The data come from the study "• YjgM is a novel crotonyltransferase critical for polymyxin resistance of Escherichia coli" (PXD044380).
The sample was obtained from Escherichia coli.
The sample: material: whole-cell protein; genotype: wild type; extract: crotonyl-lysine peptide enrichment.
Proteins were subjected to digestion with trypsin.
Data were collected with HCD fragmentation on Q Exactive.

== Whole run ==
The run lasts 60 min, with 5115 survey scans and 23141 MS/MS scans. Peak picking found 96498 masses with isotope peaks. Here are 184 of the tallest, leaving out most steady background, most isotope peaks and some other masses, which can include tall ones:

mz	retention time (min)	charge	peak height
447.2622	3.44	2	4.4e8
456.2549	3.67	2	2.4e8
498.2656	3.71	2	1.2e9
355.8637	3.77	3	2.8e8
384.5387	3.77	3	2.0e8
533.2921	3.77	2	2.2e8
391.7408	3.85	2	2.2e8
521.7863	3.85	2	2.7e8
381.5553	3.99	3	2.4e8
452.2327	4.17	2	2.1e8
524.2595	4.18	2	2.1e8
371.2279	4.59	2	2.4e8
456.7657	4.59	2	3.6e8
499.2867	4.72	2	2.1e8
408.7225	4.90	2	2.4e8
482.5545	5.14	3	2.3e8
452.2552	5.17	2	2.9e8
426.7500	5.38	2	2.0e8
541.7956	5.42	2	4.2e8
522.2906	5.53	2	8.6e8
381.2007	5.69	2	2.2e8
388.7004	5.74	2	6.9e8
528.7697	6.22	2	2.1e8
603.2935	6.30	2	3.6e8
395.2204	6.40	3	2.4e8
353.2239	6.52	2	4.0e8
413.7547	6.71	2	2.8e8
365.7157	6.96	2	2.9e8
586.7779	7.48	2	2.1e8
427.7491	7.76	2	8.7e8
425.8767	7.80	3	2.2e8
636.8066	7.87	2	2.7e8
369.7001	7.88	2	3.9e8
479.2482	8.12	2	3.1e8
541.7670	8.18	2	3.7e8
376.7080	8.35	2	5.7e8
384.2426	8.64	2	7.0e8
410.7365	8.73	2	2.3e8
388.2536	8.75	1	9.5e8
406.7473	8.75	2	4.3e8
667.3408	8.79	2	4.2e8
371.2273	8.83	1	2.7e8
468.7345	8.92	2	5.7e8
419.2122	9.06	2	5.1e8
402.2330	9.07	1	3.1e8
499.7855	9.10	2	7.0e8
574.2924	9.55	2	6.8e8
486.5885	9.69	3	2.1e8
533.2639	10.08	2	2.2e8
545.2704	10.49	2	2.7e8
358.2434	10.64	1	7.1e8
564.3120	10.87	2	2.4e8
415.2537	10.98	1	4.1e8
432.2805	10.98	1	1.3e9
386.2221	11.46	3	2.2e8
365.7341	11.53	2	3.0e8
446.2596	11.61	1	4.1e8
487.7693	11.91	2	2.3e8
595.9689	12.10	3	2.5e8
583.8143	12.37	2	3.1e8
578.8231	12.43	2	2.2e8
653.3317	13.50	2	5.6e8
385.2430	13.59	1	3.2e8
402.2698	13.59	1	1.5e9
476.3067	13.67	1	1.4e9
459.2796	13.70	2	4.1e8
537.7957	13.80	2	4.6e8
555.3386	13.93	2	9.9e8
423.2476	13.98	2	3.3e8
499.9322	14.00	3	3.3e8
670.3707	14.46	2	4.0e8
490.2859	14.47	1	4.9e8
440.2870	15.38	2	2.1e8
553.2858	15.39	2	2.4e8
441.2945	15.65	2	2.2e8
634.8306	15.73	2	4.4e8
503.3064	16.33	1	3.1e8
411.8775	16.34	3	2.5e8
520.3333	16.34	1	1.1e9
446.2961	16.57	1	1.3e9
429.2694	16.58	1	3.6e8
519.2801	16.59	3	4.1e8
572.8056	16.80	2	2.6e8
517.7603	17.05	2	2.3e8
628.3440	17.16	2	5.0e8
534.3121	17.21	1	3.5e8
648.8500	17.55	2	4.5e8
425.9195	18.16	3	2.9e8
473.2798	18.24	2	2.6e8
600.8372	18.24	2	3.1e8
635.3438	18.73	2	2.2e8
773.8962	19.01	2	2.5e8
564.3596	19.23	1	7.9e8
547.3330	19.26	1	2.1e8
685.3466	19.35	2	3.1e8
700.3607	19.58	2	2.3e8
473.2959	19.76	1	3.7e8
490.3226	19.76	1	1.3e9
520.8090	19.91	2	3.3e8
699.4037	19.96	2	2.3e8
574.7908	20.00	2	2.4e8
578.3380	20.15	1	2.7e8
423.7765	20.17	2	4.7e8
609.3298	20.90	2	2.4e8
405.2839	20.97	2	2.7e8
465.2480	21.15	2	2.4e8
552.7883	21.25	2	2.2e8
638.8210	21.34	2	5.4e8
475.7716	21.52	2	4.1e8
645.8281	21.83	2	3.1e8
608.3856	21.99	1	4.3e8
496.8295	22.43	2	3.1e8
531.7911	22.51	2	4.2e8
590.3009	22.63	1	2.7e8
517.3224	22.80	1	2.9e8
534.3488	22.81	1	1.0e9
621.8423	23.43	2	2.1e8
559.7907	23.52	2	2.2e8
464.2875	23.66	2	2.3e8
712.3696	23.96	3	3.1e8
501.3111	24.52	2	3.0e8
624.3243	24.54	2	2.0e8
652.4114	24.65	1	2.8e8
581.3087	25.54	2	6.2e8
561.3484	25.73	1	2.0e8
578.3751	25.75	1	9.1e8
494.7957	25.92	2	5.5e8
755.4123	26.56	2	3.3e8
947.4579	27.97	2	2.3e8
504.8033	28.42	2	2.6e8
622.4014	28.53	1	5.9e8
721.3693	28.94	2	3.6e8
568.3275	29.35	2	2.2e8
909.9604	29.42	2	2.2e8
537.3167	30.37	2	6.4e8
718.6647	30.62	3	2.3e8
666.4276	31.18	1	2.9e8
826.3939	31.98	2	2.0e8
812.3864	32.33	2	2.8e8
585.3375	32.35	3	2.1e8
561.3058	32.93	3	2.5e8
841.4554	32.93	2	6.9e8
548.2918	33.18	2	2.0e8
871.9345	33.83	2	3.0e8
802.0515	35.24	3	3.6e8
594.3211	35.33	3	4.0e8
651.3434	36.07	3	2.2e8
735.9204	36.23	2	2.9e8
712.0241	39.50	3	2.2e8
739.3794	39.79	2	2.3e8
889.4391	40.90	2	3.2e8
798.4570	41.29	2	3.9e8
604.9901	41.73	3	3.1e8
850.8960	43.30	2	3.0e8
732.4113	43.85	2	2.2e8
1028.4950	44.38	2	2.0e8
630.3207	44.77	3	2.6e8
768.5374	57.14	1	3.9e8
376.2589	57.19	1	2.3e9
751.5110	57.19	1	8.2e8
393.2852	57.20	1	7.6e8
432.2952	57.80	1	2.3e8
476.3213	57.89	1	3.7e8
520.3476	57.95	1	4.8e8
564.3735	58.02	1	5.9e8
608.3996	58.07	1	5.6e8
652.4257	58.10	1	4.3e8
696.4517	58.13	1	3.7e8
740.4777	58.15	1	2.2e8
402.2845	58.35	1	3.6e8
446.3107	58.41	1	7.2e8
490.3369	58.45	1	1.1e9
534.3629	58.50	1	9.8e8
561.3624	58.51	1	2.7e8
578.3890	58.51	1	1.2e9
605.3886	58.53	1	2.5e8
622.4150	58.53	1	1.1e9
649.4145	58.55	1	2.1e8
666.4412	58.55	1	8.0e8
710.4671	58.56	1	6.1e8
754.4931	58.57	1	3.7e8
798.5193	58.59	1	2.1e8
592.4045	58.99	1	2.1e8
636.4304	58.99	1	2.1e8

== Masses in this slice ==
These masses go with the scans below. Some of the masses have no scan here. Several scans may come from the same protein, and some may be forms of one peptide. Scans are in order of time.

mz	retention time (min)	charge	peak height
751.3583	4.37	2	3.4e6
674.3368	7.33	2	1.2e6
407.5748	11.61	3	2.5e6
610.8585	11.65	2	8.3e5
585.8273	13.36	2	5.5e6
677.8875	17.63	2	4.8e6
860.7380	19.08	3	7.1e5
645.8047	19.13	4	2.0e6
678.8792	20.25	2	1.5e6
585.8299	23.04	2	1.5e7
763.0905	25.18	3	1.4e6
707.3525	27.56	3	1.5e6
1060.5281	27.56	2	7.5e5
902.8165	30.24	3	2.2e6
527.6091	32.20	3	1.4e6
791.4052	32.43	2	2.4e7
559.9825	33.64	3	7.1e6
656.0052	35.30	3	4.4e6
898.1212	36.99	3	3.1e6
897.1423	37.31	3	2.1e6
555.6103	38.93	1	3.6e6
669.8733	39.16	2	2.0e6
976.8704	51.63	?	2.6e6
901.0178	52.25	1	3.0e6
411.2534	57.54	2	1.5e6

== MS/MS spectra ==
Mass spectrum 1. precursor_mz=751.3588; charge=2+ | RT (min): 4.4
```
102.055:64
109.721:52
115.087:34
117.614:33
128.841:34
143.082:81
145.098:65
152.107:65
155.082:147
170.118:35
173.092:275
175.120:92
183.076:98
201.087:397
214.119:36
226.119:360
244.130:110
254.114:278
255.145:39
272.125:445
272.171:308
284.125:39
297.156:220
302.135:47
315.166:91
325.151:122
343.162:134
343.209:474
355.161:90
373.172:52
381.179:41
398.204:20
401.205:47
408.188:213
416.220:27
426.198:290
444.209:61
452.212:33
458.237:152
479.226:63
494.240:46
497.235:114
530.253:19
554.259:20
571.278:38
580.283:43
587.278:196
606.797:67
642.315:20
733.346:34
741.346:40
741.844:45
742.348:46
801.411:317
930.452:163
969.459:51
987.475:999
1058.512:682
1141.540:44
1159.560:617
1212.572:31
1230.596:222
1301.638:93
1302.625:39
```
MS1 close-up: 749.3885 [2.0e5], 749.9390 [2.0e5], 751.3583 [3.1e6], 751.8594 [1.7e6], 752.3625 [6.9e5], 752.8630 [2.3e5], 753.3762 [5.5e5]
Match: unidentified

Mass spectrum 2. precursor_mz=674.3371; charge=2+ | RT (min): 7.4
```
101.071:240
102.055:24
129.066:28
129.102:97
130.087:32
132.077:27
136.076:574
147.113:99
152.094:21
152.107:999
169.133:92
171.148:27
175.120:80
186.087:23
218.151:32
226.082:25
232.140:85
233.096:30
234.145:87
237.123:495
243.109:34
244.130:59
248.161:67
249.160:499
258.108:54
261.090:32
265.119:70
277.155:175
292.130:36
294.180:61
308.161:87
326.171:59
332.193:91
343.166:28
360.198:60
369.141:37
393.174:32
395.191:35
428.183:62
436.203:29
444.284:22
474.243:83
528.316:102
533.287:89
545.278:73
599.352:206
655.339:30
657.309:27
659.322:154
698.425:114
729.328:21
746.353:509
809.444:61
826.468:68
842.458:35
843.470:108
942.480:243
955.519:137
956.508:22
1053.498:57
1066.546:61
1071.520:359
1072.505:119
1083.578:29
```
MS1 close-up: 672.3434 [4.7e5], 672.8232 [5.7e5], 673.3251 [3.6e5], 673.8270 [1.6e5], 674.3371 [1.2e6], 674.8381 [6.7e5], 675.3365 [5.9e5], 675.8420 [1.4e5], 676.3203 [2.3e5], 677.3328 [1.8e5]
Match: YLEK(+68.03)SNANQGR, probability 99%
Peak assignments: 101.071 (Q immonium) | 102.055 (E immonium) | 136.076 (Y immonium) | 175.120 (y1+) | 186.087 (internal NA) | 232.140 (y2+) | 243.109 (internal NQ) | 249.160 (a2+) | 277.155 (b2+) | 308.161 (internal EK(+68.03)-H2O) | 326.171 (internal EK(+68.03)) | 360.198 (y3+) | 474.243 (y4+) | 545.278 (y5+) | 659.322 (y6+) | 729.328 (y7-NH3+) | 746.353 (y7+) | 942.480 (y8+) | 1053.498 (y9-H2O+) | 1071.520 (y9+)

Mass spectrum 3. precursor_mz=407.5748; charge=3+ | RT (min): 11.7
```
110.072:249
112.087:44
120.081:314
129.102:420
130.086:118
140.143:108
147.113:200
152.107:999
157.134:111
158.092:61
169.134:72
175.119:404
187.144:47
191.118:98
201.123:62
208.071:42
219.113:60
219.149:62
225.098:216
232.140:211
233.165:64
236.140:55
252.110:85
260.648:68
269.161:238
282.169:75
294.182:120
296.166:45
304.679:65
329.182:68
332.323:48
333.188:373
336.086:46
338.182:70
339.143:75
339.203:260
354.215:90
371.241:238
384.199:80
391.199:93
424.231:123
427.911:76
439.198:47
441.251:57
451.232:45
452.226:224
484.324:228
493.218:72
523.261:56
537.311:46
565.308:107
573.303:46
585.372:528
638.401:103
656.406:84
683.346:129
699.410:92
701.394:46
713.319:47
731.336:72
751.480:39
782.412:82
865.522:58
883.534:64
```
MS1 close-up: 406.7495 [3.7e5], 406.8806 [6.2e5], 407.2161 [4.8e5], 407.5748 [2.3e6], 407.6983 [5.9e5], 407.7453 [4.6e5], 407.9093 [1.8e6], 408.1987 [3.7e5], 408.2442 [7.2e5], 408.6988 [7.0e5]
Match: LSHNIATLK(+68.03)R, probability 99%
Peak assignments: 110.072 (H immonium) | 112.087 (R-NH3 immonium) | 158.092 (y1-NH3+) | 175.119 (y1+) | 201.123 (b2+) | 338.182 (b3+) | 339.143 (internal SHN) | 354.215 (y2-NH3+) | 371.241 (y2+) | 424.231 (a4+) | 452.226 (b4+) | 484.324 (y3+) | 537.311 (a5+) | 565.308 (b5+) | 585.372 (y4+) | 638.401 (y5-H2O+) | 656.406 (y5+) | 751.480 (y6-H2O+) | 865.522 (y7-H2O+) | 883.534 (y7+)

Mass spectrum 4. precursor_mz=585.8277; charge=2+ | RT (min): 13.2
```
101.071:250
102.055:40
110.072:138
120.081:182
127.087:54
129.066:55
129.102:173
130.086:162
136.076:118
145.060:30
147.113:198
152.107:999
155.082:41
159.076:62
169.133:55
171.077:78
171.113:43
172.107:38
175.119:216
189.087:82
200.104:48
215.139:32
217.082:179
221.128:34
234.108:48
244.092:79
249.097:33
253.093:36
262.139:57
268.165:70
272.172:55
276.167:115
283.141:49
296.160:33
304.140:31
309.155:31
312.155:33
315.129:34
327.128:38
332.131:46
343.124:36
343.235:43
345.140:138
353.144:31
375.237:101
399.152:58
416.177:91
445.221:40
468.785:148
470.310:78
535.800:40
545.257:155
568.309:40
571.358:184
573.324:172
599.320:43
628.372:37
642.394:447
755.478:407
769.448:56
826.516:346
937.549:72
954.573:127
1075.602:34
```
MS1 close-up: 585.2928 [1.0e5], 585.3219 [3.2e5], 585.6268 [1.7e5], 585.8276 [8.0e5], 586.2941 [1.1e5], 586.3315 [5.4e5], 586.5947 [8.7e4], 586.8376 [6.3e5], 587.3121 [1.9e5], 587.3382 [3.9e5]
Match: TDQALAK(+68.03)VTR, probability 99%
Peak assignments: 101.071 (Q immonium) | 175.119 (y1+) | 189.087 (a2+) | 217.082 (b2+) | 276.167 (y2+) | 315.129 (internal DQA) | 327.128 (b3-H2O+) | 345.140 (b3+) | 375.237 (y3+) | 399.152 (b4-NH3+) | 416.177 (b4+) | 468.785 (y8-H2O++) | 571.358 (y4+) | 642.394 (y5+) | 755.478 (y6+) | 826.516 (y7+) | 937.549 (y8-NH3+) | 954.573 (y8+)

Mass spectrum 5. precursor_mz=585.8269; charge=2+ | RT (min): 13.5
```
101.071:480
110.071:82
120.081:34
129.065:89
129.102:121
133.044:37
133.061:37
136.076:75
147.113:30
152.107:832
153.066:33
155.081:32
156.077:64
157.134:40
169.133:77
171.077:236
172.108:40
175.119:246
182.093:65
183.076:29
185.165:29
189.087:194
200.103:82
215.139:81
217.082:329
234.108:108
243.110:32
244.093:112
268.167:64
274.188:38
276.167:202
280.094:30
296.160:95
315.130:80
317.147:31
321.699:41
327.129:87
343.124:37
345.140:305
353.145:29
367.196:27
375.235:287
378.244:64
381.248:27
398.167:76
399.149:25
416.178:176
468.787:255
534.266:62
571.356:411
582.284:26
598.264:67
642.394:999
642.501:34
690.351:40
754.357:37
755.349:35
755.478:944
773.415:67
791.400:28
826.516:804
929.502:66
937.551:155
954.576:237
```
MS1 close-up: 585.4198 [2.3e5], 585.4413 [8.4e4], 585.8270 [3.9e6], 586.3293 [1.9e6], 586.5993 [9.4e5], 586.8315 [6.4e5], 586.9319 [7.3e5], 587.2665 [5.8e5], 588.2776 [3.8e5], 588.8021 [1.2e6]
The same precursor as scan 4 and at about the same time. The peaks in common include that scan's y1+, y2+, y3+, y4+, y5+, y6+, y7+ and y8+.
Match: TDQALAK(+68.03)VTR, probability 99%
Peak assignments: 101.071 (Q immonium) | 172.108 (internal QA-CO) | 175.119 (y1+) | 189.087 (a2+) | 200.103 (internal QA) | 217.082 (b2+) | 244.093 (internal DQ) | 268.167 (internal AK(+68.03)) | 276.167 (y2+) | 315.130 (internal DQA) | 317.147 (a3+) | 321.699 (y5++) | 327.129 (b3-H2O+) | 345.140 (b3+) | 375.235 (y3+) | 378.244 (y6++) | 381.248 (internal LAK(+68.03)) | 398.167 (b4-H2O+) | 399.149 (b4-NH3+) | 416.178 (b4+) | 468.787 (y8-H2O++) | 571.356 (y4+) | 582.284 (b6-H2O+) | 642.394 (y5+) | 755.478 (y6+) | 826.516 (y7+) | 937.551 (y8-NH3+) | 954.576 (y8+)

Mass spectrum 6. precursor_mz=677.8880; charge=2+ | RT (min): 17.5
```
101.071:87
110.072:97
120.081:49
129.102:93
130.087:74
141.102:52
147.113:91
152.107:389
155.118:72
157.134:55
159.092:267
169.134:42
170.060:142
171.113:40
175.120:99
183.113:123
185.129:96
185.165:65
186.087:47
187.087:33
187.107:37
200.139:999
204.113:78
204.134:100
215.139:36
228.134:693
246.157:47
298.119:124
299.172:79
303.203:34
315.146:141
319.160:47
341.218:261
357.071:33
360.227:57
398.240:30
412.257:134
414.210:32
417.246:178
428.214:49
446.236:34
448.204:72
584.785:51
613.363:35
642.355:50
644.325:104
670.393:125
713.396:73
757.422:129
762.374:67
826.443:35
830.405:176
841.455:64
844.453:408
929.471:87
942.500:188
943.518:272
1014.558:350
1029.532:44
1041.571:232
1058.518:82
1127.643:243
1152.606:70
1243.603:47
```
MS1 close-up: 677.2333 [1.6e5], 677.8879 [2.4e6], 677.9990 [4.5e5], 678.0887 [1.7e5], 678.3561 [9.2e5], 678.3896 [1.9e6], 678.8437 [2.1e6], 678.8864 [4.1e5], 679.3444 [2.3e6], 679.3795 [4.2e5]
Match: NIIAVSSGK(+68.03)GGVGK, probability 99%
Peak assignments: 129.102 (y1-H2O+) | 130.087 (y1-NH3+) | 147.113 (y1+) | 157.134 (internal IA-CO) | 171.113 (internal AV) | 185.129 (internal IA) | 187.107 (y2-NH3+) | 200.139 (a2+) | 204.134 (y2+) | 228.134 (b2+) | 303.203 (y3+) | 341.218 (b3+) | 360.227 (y4+) | 412.257 (b4+) | 417.246 (y5+) | 428.214 (internal SSGK(+68.03)) | 613.363 (y6+) | 670.393 (y7+) | 757.422 (y8+) | 826.443 (y9-H2O+) | 844.453 (y9+) | 943.518 (y10+) | 1014.558 (y11+) | 1127.643 (y12+)

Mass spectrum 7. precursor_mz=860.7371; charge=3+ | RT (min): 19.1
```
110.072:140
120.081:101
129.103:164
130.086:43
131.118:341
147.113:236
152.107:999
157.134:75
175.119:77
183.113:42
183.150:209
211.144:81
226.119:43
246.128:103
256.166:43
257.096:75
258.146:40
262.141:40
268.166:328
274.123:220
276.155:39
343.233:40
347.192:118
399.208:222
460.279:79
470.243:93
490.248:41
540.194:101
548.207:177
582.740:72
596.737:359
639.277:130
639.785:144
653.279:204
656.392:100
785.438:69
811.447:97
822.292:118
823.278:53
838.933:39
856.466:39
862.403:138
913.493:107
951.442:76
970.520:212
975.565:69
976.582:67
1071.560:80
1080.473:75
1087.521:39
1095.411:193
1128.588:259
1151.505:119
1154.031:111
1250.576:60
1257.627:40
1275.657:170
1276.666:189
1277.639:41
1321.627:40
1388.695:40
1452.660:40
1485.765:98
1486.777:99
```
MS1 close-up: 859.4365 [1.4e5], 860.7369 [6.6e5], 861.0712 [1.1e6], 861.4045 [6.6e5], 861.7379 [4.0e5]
Match: IC(+57.02)SNC(+57.02)GHHEPIFGTGGAEK(+68.03)LAEK, probability 90%
Peak assignments: 110.072 (H immonium) | 120.081 (F immonium) | 129.103 (y1-H2O+) | 130.086 (y1-NH3+) | 147.113 (y1+) | 183.150 (internal PI-CO) | 211.144 (internal PI) | 246.128 (a2+) | 258.146 (y2-H2O+) | 274.123 (b2+) | 276.155 (y2+) | 347.192 (y3+) | 460.279 (y4+) | 548.207 (b9++) | 596.737 (b10++) | 653.279 (b11++) | 656.392 (y5+) | 785.438 (y6+) | 856.466 (y7+) | 913.493 (y8+) | 970.520 (y9+) | 1071.560 (y10+) | 1095.411 (b9+) | 1128.588 (y11+) | 1154.031 (y21++) | 1257.627 (y12-H2O+) | 1275.657 (y12+) | 1276.666 (y12+ 13C) | 1485.765 (y14+) | 1486.777 (y14+ 13C)

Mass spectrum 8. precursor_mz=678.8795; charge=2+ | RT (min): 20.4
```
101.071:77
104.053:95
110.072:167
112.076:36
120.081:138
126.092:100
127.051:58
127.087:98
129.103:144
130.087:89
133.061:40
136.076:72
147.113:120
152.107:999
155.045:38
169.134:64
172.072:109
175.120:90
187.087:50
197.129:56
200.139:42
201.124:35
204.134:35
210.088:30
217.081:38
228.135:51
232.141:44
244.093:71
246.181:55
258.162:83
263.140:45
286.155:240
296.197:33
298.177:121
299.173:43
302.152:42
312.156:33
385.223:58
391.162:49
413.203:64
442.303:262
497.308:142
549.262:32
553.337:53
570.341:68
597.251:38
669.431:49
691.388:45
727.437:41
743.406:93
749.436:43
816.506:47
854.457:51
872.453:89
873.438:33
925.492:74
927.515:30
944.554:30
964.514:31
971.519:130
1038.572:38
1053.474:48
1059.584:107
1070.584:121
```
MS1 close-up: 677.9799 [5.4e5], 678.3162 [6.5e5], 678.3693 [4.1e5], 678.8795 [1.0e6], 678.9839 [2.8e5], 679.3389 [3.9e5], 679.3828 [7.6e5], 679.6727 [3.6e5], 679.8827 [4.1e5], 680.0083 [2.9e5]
Match: TK(+68.03)DQFVQPVVK, probability 99%
Peak assignments: 101.071 (Q immonium) | 120.081 (F immonium) | 129.103 (y1-H2O+) | 130.087 (y1-NH3+) | 147.113 (y1+) | 246.181 (y2+) | 296.197 (internal PVV) | 298.177 (b2+) | 391.162 (internal DQF) | 413.203 (b3+) | 442.303 (y4+) | 553.337 (y5-NH3+) | 669.431 (y6+) | 816.506 (y7+) | 944.554 (y8+) | 1059.584 (y9+)

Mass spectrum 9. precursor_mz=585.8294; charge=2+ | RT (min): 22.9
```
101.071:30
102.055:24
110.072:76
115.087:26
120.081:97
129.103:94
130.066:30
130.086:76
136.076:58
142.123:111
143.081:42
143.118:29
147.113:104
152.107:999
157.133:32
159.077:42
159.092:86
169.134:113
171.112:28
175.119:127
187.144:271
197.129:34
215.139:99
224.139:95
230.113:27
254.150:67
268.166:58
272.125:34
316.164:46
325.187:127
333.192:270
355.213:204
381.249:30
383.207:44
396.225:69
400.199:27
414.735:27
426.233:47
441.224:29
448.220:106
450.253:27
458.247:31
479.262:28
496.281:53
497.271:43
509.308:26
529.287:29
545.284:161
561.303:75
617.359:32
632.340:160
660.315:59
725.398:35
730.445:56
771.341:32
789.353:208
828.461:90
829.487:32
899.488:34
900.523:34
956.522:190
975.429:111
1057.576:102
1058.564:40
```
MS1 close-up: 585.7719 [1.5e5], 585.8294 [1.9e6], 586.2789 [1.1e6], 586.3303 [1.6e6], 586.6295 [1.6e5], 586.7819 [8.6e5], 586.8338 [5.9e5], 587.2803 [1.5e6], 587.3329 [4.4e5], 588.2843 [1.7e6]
Match: ITGAK(+68.03)AIDWK, probability 99%
Peak assignments: 129.103 (y1-H2O+) | 130.086 (y1-NH3+) | 147.113 (y1+) | 159.092 (W immonium) | 187.144 (a2+) | 197.129 (b2-H2O+) | 215.139 (b2+) | 230.113 (internal TGA) | 254.150 (b3-H2O+) | 316.164 (y2-NH3+) | 325.187 (b4-H2O+) | 333.192 (y2+) | 381.249 (internal K(+68.03)AI) | 396.225 (internal GAK(+68.03)A) | 414.735 (y6++) | 426.233 (internal TGAK(+68.03)) | 448.220 (y3+) | 450.253 (y7++) | 496.281 (internal K(+68.03)AID) | 529.287 (y9++) | 561.303 (y4+) | 632.340 (y5+) | 828.461 (y6+) | 956.522 (y8+) | 1057.576 (y9+)

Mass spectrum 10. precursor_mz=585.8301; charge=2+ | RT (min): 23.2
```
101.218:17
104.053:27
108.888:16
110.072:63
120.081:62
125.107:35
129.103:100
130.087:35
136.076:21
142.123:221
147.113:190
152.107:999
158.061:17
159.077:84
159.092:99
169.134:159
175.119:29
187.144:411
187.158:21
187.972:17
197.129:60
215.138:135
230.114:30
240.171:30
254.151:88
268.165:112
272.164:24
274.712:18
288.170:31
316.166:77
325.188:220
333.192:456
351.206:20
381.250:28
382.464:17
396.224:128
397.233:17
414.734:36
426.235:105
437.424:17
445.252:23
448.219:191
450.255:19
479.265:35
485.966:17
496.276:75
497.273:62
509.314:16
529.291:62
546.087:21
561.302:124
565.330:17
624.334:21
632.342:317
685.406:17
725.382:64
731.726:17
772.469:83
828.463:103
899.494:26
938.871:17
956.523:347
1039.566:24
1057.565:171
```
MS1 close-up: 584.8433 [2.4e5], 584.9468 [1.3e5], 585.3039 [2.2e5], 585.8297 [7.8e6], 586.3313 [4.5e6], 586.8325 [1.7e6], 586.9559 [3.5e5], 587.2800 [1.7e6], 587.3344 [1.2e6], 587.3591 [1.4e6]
Same precursor as scan 9 and at about the same time. The peaks in common include that scan's y4+, y5+, y6+, y6++, y7++, y8+, y9+ and y9++.
Match: ITGAK(+68.03)AIDWK, probability 99%
Peak assignments: 129.103 (y1-H2O+) | 130.087 (y1-NH3+) | 147.113 (y1+) | 159.077 (internal TG) | 159.092 (W immonium) | 187.144 (a2+) | 197.129 (b2-H2O+) | 215.138 (b2+) | 230.114 (internal TGA) | 240.171 (internal AK(+68.03)-CO) | 254.151 (b3-H2O+) | 268.165 (internal AK(+68.03)) | 272.164 (b3+) | 316.166 (y2-NH3+) | 325.188 (b4-H2O+) | 333.192 (y2+) | 381.250 (internal K(+68.03)AI) | 396.224 (internal GAK(+68.03)A) | 414.734 (y6++) | 426.235 (internal TGAK(+68.03)) | 448.219 (y3+) | 450.255 (y7++) | 496.276 (internal K(+68.03)AID) | 529.291 (y9++) | 561.302 (y4+) | 632.342 (y5+) | 828.463 (y6+) | 899.494 (y7+) | 956.523 (y8+) | 1039.566 (y9-H2O+) | 1057.565 (y9+)

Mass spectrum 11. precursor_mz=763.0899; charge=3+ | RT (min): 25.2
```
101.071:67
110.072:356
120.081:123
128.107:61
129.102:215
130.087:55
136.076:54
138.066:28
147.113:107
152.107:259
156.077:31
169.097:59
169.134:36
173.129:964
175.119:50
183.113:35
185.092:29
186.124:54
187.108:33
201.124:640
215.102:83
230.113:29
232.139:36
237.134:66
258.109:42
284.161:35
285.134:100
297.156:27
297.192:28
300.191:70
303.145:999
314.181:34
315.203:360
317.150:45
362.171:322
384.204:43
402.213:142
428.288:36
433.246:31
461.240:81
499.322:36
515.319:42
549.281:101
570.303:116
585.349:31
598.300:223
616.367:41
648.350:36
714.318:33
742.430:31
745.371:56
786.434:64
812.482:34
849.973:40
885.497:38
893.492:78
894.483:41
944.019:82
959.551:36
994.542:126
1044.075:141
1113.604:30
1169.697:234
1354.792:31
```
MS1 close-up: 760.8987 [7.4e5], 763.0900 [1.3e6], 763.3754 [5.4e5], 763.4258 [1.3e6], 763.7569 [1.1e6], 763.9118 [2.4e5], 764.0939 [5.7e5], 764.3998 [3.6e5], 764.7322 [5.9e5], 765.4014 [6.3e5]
Match: TVVTTSSEQGKPLFK(+68.03)TSLPAK, probability 90%
Peak assignments: 101.071 (Q immonium) | 120.081 (F immonium) | 129.102 (y1-H2O+) | 130.087 (y1-NH3+) | 147.113 (y1+) | 169.097 (internal PA) | 173.129 (a2+) | 183.113 (b2-H2O+) | 186.124 (internal GK) | 201.124 (b2+) | 230.113 (internal EQ-CO) | 258.109 (internal EQ) | 297.192 (y3-H2O+) | 300.191 (b3+) | 314.181 (internal QGK) | 315.203 (y3+) | 428.288 (y4+) | 515.319 (y5+) | 585.349 (y10++) | 616.367 (y6+) | 812.482 (y7+) | 849.973 (y15++) | 893.492 (y16++) | 944.019 (y17++) | 959.551 (y8+) | 994.542 (y18++) | 1044.075 (y19++) | 1169.697 (y10+) | 1354.792 (y12+)

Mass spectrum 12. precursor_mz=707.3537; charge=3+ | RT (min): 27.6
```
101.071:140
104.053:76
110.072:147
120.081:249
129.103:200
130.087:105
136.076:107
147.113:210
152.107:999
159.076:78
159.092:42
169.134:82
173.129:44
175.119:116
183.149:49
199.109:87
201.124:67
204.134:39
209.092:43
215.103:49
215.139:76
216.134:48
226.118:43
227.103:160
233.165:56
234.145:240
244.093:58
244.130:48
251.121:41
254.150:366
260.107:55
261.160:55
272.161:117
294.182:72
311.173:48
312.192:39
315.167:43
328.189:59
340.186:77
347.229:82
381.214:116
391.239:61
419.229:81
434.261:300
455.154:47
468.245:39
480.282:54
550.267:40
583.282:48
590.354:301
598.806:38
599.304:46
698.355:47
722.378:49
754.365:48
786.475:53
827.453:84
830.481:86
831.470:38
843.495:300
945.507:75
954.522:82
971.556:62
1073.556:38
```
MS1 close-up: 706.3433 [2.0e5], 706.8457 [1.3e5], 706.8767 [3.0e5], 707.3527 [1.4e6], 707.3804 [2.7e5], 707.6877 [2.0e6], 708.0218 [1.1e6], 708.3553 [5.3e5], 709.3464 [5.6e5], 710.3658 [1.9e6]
Match: ASLFMQDNNQQGK(+68.03)GVSLSK, probability 99%
Peak assignments: 101.071 (Q immonium) | 104.053 (M immonium) | 120.081 (F immonium) | 129.103 (y1-H2O+) | 130.087 (y1-NH3+) | 147.113 (y1+) | 159.076 (b2+) | 173.129 (internal SL-CO) | 201.124 (internal SL) | 216.134 (y2-H2O+) | 226.118 (internal GVS-H2O) | 233.165 (internal LF-CO) | 234.145 (y2+) | 244.093 (internal QD) | 244.130 (internal GVS) | 254.150 (b3-H2O+) | 260.107 (internal MQ) | 261.160 (internal LF) | 272.161 (b3+) | 311.173 (internal GK(+68.03)G) | 347.229 (y3+) | 419.229 (b4+) | 434.261 (y4+) | 550.267 (b5+) | 590.354 (y6+) | 786.475 (y7+) | 843.495 (y8+) | 954.522 (y9-NH3+) | 971.556 (y9+)

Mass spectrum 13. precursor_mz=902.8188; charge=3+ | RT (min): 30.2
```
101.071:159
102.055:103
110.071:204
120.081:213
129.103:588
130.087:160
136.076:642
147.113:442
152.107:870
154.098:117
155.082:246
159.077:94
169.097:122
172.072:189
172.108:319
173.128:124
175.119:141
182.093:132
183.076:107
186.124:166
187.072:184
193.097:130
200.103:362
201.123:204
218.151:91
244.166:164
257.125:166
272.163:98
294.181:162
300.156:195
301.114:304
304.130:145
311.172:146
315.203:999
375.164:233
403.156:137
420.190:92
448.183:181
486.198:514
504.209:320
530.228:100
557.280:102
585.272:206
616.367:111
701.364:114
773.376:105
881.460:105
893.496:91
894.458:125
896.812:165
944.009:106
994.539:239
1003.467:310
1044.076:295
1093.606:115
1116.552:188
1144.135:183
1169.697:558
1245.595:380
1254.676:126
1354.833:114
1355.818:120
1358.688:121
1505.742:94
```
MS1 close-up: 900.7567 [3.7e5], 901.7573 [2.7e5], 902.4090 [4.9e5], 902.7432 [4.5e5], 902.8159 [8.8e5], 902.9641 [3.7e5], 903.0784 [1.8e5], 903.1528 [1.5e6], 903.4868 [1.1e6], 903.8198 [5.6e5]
Against scan 11, the neutral mass is about 419.19 Da heavier. The peaks in common include that scan's y1+, y3+, y6+, y10+, y16++, y17++, y18++ and y19++.
Match: QAGYTVVTTSSEQGKPLFK(+68.03)TSLPAK, probability 98%
Peak assignments: 101.071 (a1+) | 102.055 (E immonium) | 120.081 (F immonium) | 129.103 (y1-H2O+) | 130.087 (y1-NH3+) | 136.076 (Y immonium) | 147.113 (y1+) | 169.097 (internal PA) | 172.108 (a2+) | 182.093 (b2-H2O+) | 183.076 (b2-NH3+) | 186.124 (internal GK) | 200.103 (b2+) | 201.123 (y2-NH3+) | 218.151 (y2+) | 257.125 (b3+) | 315.203 (y3+) | 403.156 (b4-NH3+) | 420.190 (b4+) | 504.209 (b5-NH3+) | 616.367 (y6+) | 701.364 (b7-H2O+) | 893.496 (y16++) | 896.812 (parent-H2O+++) | 944.009 (y17++) | 994.539 (y18++) | 1044.076 (y19++) | 1093.606 (y20++) | 1144.135 (y21++) | 1169.697 (y10+)

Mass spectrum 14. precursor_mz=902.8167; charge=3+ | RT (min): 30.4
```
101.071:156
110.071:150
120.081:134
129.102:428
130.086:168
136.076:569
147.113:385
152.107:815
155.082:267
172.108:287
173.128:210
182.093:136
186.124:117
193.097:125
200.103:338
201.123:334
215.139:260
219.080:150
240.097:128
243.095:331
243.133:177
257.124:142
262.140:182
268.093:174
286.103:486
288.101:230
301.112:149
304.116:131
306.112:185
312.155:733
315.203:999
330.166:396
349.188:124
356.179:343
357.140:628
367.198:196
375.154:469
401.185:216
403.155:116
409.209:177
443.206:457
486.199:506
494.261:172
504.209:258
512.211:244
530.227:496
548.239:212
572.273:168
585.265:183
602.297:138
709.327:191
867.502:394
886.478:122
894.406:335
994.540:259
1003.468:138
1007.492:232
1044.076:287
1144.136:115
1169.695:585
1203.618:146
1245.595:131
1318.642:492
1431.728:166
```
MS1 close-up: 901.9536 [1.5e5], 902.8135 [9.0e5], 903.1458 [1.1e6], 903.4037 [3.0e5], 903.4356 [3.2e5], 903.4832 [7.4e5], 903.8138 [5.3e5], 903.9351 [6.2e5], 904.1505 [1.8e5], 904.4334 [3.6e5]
The same precursor as scan 13 and at about the same time. The peaks in common include scan 13's b2+, b3+, y1+, y3+, y10+, y18++, y19++ and y21++.
Match: QAGYTVVTTSSEQGKPLFK(+68.03)TSLPAK, probability 85%
Peak assignments: 101.071 (a1+) | 120.081 (F immonium) | 129.102 (y1-H2O+) | 130.086 (y1-NH3+) | 136.076 (Y immonium) | 147.113 (y1+) | 172.108 (a2+) | 182.093 (b2-H2O+) | 200.103 (b2+) | 201.123 (y2-NH3+) | 240.097 (b3-NH3+) | 257.124 (b3+) | 286.103 (internal SSE-H2O) | 304.116 (internal SSE) | 315.203 (y3+) | 504.209 (b5-NH3+) | 602.297 (b6-H2O+) | 994.540 (y18++) | 1044.076 (y19++) | 1144.136 (y21++) | 1169.695 (y10+)

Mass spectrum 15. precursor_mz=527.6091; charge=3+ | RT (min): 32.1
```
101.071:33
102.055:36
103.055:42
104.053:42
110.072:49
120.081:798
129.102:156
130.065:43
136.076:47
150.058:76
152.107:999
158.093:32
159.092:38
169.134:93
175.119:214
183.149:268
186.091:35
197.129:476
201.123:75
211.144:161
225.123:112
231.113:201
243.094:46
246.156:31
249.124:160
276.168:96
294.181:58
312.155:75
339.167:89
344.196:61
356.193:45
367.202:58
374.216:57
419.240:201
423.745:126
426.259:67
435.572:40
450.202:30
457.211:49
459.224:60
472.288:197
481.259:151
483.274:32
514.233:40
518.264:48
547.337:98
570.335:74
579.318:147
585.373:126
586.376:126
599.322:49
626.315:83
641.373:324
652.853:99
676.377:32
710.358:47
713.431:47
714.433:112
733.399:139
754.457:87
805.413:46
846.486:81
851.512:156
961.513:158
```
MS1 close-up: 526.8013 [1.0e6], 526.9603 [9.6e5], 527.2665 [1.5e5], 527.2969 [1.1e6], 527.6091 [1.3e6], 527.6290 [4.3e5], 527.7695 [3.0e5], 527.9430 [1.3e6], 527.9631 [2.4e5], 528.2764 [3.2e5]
Match: EFFK(+68.03)DLGEKPFR, probability 99%
Peak assignments: 102.055 (a1+) | 120.081 (F immonium) | 158.093 (y1-NH3+) | 175.119 (y1+) | 249.124 (a2+) | 367.202 (y6++) | 419.240 (y3+) | 423.745 (y7++) | 435.572 (y10+++) | 459.224 (internal FK(+68.03)D) | 481.259 (y8++) | 547.337 (y4+) | 579.318 (y9++) | 652.853 (y10++) | 676.377 (y5+) | 733.399 (y6+) | 846.486 (y7+) | 961.513 (y8+)

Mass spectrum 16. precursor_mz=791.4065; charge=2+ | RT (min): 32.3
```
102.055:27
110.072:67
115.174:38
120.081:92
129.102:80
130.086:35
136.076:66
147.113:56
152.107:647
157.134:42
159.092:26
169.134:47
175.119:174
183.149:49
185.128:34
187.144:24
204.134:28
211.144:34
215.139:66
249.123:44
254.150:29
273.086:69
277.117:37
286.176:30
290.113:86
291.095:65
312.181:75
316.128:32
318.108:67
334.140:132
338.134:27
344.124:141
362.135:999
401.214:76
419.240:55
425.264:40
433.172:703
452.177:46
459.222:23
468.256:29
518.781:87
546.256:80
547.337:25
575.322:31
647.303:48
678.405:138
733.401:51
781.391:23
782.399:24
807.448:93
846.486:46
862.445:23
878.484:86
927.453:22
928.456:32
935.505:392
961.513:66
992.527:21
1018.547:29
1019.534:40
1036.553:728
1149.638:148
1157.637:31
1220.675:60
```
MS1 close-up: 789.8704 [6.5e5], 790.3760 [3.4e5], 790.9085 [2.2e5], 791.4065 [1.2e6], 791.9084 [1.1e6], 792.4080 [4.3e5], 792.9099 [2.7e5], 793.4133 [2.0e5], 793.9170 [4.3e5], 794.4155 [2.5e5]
Match: EFFK(+68.03)DLGEKPFR at M+1, probability 40%
Peak assignments: 102.055 (a1+) | 120.081 (F immonium) | 175.119 (y1+) | 249.123 (a2+) | 277.117 (b2+) | 419.240 (y3+) | 547.337 (y4+) | 733.401 (y6+) | 782.399 (parent-NH3++) | 846.486 (y7+) | 961.513 (y8+) | 1157.637 (y9+)

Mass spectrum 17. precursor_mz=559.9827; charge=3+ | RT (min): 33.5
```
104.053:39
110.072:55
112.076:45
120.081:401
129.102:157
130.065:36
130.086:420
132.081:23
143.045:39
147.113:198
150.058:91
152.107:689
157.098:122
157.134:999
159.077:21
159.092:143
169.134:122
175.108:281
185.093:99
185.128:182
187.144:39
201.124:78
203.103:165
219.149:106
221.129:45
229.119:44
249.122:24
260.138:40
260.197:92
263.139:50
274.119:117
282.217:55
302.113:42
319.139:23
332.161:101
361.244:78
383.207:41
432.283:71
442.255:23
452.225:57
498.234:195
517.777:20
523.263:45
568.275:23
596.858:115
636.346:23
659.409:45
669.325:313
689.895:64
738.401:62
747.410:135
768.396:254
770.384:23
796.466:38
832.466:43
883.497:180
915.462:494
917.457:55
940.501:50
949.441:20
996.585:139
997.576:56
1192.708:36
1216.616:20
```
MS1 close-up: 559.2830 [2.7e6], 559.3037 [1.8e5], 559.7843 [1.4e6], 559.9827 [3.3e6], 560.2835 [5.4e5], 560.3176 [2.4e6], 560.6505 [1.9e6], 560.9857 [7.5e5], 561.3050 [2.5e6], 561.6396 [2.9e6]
Match: AIDWK(+68.03)LSHNIATLK, probability 99%
Peak assignments: 110.072 (H immonium) | 129.102 (y1-H2O+) | 130.086 (y1-NH3+) | 147.113 (y1+) | 157.134 (a2+) | 159.092 (W immonium) | 185.128 (b2+) | 260.197 (y2+) | 361.244 (y3+) | 432.283 (y4+) | 442.255 (y8++) | 452.225 (internal LSHN) | 498.234 (internal DWK(+68.03)) | 596.858 (y10++) | 659.409 (y6+) | 689.895 (y11++) | 738.401 (y12-H2O++) | 747.410 (y12++) | 796.466 (y7+) | 883.497 (y8+) | 996.585 (y9+) | 1192.708 (y10+)

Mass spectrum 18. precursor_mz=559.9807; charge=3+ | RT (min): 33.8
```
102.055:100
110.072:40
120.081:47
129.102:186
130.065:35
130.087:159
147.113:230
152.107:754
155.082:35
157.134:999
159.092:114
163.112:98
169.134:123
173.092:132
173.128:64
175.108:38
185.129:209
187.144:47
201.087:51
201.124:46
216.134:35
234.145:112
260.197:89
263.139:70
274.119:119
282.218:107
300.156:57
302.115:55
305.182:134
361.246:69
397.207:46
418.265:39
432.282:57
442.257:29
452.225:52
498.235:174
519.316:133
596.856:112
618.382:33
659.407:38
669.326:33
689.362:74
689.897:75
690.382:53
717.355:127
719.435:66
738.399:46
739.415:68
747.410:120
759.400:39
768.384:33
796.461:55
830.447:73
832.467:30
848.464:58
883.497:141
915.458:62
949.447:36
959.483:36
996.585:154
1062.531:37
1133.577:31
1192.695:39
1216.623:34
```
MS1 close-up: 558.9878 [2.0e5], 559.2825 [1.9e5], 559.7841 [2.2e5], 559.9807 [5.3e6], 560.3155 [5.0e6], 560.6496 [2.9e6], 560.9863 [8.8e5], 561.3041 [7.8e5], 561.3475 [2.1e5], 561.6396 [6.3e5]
The same precursor as scan 17 and at about the same time. The peaks in common include scan 17's y7+, y8+, y8++, y9+, y10+, y10++, y11++ and y12++.
Match: AIDWK(+68.03)LSHNIATLK, probability 99%
Peak assignments: 110.072 (H immonium) | 129.102 (y1-H2O+) | 130.087 (y1-NH3+) | 147.113 (y1+) | 155.082 (internal AT-H2O) | 157.134 (a2+) | 159.092 (W immonium) | 173.092 (internal AT) | 173.128 (internal LS-CO) | 185.129 (b2+) | 201.124 (internal LS) | 260.197 (y2+) | 274.119 (internal DW-CO) | 300.156 (b3+) | 302.115 (internal DW) | 361.246 (y3+) | 432.282 (y4+) | 442.257 (y8++) | 452.225 (internal LSHN) | 498.235 (internal DWK(+68.03)) | 596.856 (y10++) | 659.407 (y6+) | 689.897 (y11++) | 738.399 (y12-H2O++) | 747.410 (y12++) | 796.461 (y7+) | 883.497 (y8+) | 996.585 (y9+) | 1133.577 (b9+) | 1192.695 (y10+)

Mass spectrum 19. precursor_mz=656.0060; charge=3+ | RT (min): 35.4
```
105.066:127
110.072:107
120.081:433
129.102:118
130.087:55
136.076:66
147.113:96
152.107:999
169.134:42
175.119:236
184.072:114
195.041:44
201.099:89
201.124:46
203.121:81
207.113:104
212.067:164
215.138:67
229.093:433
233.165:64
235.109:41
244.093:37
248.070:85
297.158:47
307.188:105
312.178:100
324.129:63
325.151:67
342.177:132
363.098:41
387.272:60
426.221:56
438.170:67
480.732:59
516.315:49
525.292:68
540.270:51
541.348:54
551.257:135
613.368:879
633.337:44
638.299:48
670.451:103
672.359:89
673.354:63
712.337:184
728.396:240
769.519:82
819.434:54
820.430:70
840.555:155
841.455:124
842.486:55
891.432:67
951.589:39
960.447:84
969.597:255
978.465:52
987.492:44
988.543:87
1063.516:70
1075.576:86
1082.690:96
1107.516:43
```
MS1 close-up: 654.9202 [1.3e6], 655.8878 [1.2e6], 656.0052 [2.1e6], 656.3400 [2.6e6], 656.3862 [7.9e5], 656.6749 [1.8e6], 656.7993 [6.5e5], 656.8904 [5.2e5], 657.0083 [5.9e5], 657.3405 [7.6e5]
Match: ADHGGISGK(+68.03)SFIDPEVLR, probability 99%
Peak assignments: 110.072 (H immonium) | 120.081 (F immonium) | 175.119 (y1+) | 307.188 (y5++) | 324.129 (b3+) | 387.272 (y3+) | 438.170 (b5+) | 480.732 (b10-H2O++) | 516.315 (y4+) | 551.257 (b6+) | 613.368 (y5+) | 728.396 (y6+) | 891.432 (b9+) | 960.447 (b10-H2O+) | 978.465 (b10+) | 988.543 (y8+) | 1075.576 (y9+) | 1107.516 (b11-H2O+)

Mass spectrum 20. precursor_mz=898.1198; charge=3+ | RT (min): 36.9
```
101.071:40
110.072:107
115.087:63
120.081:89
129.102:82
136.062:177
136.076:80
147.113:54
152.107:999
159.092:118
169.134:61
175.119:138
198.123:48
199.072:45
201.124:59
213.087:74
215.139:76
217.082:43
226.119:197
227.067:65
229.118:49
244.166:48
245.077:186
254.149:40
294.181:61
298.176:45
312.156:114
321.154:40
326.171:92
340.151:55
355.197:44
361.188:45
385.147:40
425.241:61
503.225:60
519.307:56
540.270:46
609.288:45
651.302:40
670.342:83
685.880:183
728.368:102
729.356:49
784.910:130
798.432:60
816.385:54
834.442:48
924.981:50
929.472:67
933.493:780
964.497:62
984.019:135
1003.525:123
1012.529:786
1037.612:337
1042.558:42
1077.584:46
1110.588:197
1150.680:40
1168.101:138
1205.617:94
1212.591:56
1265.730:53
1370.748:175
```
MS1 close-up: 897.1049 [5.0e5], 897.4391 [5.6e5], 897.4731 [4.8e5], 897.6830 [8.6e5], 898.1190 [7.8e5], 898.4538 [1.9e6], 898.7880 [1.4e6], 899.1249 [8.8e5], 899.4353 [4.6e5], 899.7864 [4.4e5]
Match: EDLDK(+68.03)GTPTVISRPESEFTAIYR, probability 99%
Peak assignments: 120.081 (F immonium) | 136.076 (Y immonium) | 175.119 (y1+) | 201.124 (internal TV) | 217.082 (a2+) | 227.067 (b2-H2O+) | 229.118 (internal DL) | 245.077 (b2+) | 254.149 (internal K(+68.03)G) | 298.176 (internal PTV) | 312.156 (internal DK(+68.03)) | 321.154 (y2-NH3+) | 340.151 (b3-H2O+) | 355.197 (internal K(+68.03)GT) | 425.241 (internal LDK(+68.03)) | 540.270 (internal DLDK(+68.03)) | 651.302 (b5-H2O+) | 728.368 (y12++) | 784.910 (y13++) | 834.442 (y14++) | 924.981 (y16-NH3++) | 933.493 (y16++) | 984.019 (y17++) | 1003.525 (y18-H2O++) | 1012.529 (y18++) | 1110.588 (y19++) | 1168.101 (y20++) | 1212.591 (y10+)

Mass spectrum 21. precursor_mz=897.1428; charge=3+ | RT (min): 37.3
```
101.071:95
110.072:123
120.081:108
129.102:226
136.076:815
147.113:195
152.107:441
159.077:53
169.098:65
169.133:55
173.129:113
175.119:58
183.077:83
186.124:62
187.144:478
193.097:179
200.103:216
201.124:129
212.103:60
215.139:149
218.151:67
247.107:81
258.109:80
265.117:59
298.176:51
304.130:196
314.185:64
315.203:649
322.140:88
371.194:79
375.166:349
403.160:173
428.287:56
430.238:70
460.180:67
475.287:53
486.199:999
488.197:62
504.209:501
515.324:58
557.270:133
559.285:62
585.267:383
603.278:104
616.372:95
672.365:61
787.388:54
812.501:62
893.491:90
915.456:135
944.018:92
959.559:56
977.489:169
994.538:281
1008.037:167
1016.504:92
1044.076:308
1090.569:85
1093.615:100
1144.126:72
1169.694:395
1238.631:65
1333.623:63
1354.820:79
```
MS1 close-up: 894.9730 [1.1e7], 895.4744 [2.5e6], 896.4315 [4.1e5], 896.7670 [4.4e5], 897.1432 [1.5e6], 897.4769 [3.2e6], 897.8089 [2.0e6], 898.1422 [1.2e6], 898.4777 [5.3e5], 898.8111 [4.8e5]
Relative to scan 14, the neutral mass is about 17.02 Da lighter. Recurring here: that scan's y1+, y3+, y10+, y18++, y19++ and y21++. Shifted by that mass: scan 14's b2+ to 183.077.
Match: (-17.03)-QAGYTVVTTSSEQGKPLFK(+68.03)TSLPAK, probability 99%
Peak assignments: 101.071 (Q immonium) | 120.081 (F immonium) | 129.102 (y1-H2O+) | 136.076 (Y immonium) | 147.113 (y1+) | 169.098 (internal PA) | 183.077 (b2+) | 186.124 (internal GK) | 201.124 (y2-NH3+) | 212.103 (a3+) | 218.151 (y2+) | 247.107 (internal YT-H2O) | 258.109 (internal EQ) | 265.117 (internal YT) | 298.176 (y3-NH3+) | 304.130 (internal GYT-H2O) | 314.185 (internal QGK) | 315.203 (y3+) | 322.140 (internal GYT) | 375.166 (a4+) | 403.160 (b4+) | 428.287 (y4+) | 486.199 (b5-H2O+) | 504.209 (b5+) | 515.324 (y5+) | 585.267 (b6-H2O+) | 603.278 (b6+) | 616.372 (y6+) | 893.491 (y16++) | 944.018 (y17++) | 959.559 (y8+) | 994.538 (y18++) | 1044.076 (y19++) | 1093.615 (y20++) | 1144.126 (y21++) | 1169.694 (y10+) | 1354.820 (y12+)

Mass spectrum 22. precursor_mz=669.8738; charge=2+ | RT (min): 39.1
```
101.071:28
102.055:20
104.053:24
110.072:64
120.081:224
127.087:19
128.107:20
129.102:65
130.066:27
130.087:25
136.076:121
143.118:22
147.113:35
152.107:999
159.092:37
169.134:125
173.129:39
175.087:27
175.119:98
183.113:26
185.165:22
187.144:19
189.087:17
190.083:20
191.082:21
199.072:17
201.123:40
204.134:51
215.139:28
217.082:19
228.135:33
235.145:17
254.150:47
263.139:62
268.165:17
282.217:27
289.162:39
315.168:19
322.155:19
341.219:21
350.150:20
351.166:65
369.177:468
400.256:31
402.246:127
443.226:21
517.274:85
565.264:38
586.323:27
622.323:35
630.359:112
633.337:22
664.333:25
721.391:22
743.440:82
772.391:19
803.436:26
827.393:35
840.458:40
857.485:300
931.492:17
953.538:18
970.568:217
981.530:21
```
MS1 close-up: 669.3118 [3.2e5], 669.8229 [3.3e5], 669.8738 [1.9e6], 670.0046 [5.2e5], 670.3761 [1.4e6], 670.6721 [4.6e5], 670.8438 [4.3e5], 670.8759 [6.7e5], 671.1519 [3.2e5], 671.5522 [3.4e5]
Match: DGK(+68.03)INLLDLNR, probability 99%
Peak assignments: 175.119 (y1+) | 289.162 (y2+) | 341.219 (internal INL) | 351.166 (b3-H2O+) | 369.177 (b3+) | 402.246 (y3+) | 517.274 (y4+) | 630.359 (y5+) | 743.440 (y6+) | 840.458 (y7-NH3+) | 857.485 (y7+) | 953.538 (y8-NH3+) | 970.568 (y8+)

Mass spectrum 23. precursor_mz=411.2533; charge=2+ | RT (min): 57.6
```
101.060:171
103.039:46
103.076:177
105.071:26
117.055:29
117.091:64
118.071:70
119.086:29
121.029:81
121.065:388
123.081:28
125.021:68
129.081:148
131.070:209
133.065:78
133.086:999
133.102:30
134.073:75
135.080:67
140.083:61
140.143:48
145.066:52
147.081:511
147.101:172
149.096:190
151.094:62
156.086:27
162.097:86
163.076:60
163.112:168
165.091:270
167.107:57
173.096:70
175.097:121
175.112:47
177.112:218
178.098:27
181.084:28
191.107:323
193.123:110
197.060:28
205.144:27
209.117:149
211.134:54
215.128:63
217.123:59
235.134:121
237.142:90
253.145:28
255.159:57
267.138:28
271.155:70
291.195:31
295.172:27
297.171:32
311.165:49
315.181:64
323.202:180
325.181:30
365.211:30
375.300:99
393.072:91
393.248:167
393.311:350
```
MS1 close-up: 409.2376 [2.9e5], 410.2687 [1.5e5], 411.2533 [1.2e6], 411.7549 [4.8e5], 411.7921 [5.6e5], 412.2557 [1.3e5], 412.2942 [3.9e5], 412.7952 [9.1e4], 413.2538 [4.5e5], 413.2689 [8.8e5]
Match: no confident match

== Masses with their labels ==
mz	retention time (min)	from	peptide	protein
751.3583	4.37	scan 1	unknown	-
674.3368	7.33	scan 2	YLEK(+68.03)SNANQGR	rlmN
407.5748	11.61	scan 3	LSHNIATLK(+68.03)R	mrp
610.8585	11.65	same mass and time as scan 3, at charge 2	LSHNIATLK(+68.03)R	mrp
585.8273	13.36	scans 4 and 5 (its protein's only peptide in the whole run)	TDQALAK(+68.03)VTR	yajG (rests on one peptide)
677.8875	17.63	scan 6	NIIAVSSGK(+68.03)GGVGK	mrp
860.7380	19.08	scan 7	IC(+57.02)SNC(+57.02)GHHEPIFGTGGAEK(+68.03)LAEK	mrp
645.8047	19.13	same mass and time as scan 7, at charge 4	IC(+57.02)SNC(+57.02)GHHEPIFGTGGAEK(+68.03)LAEK	mrp
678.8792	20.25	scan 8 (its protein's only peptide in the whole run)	TK(+68.03)DQFVQPVVK	osmE (rests on one peptide)
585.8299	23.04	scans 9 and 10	ITGAK(+68.03)AIDWK	mrp
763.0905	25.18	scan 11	TVVTTSSEQGKPLFK(+68.03)TSLPAK	yfiF
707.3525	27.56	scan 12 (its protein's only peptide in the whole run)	ASLFMQDNNQQGK(+68.03)GVSLSK	fliS (rests on one peptide)
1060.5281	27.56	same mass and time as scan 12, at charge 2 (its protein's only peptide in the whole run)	ASLFMQDNNQQGK(+68.03)GVSLSK	fliS (rests on one peptide)
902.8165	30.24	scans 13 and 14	QAGYTVVTTSSEQGKPLFK(+68.03)TSLPAK	yfiF
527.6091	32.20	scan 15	EFFK(+68.03)DLGEKPFR	rlmN
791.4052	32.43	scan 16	EFFK(+68.03)DLGEKPFR at M+1 (only a guess)	rlmN, if the peptide is right
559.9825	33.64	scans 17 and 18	AIDWK(+68.03)LSHNIATLK	mrp
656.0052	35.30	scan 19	ADHGGISGK(+68.03)SFIDPEVLR	yfiF
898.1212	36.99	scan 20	EDLDK(+68.03)GTPTVISRPESEFTAIYR	mrp
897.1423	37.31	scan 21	(-17.03)-QAGYTVVTTSSEQGKPLFK(+68.03)TSLPAK	yfiF
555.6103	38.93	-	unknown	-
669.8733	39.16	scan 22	DGK(+68.03)INLLDLNR	rlmN
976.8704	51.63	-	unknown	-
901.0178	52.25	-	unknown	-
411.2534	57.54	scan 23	unknown	-

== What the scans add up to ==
- Scans 2, 15 and 22: 3 peptides of Dual-specificity RNA methyltransferase RlmN (rlmN, Q8XAA4). These scans cover residues 15-25, 30-41 and 264-274 of its 384 residues. Scan 16 may belong here too.
- Scans 3, 6, 7, 9, 10, 17, 18 and 20: 6 peptides of Iron-sulfur cluster carrier protein (mrp, P0AF08). These scans cover residues 77-96, 108-121, 282-304 and 321-343 of its 369 residues.
- Scans 11, 13, 14, 19 and 21: 3 peptides of Uncharacterized tRNA/rRNA methyltransferase YfiF (yfiF, P0AGJ6). These scans cover residues 84-101 and 267-291 of its 345 residues.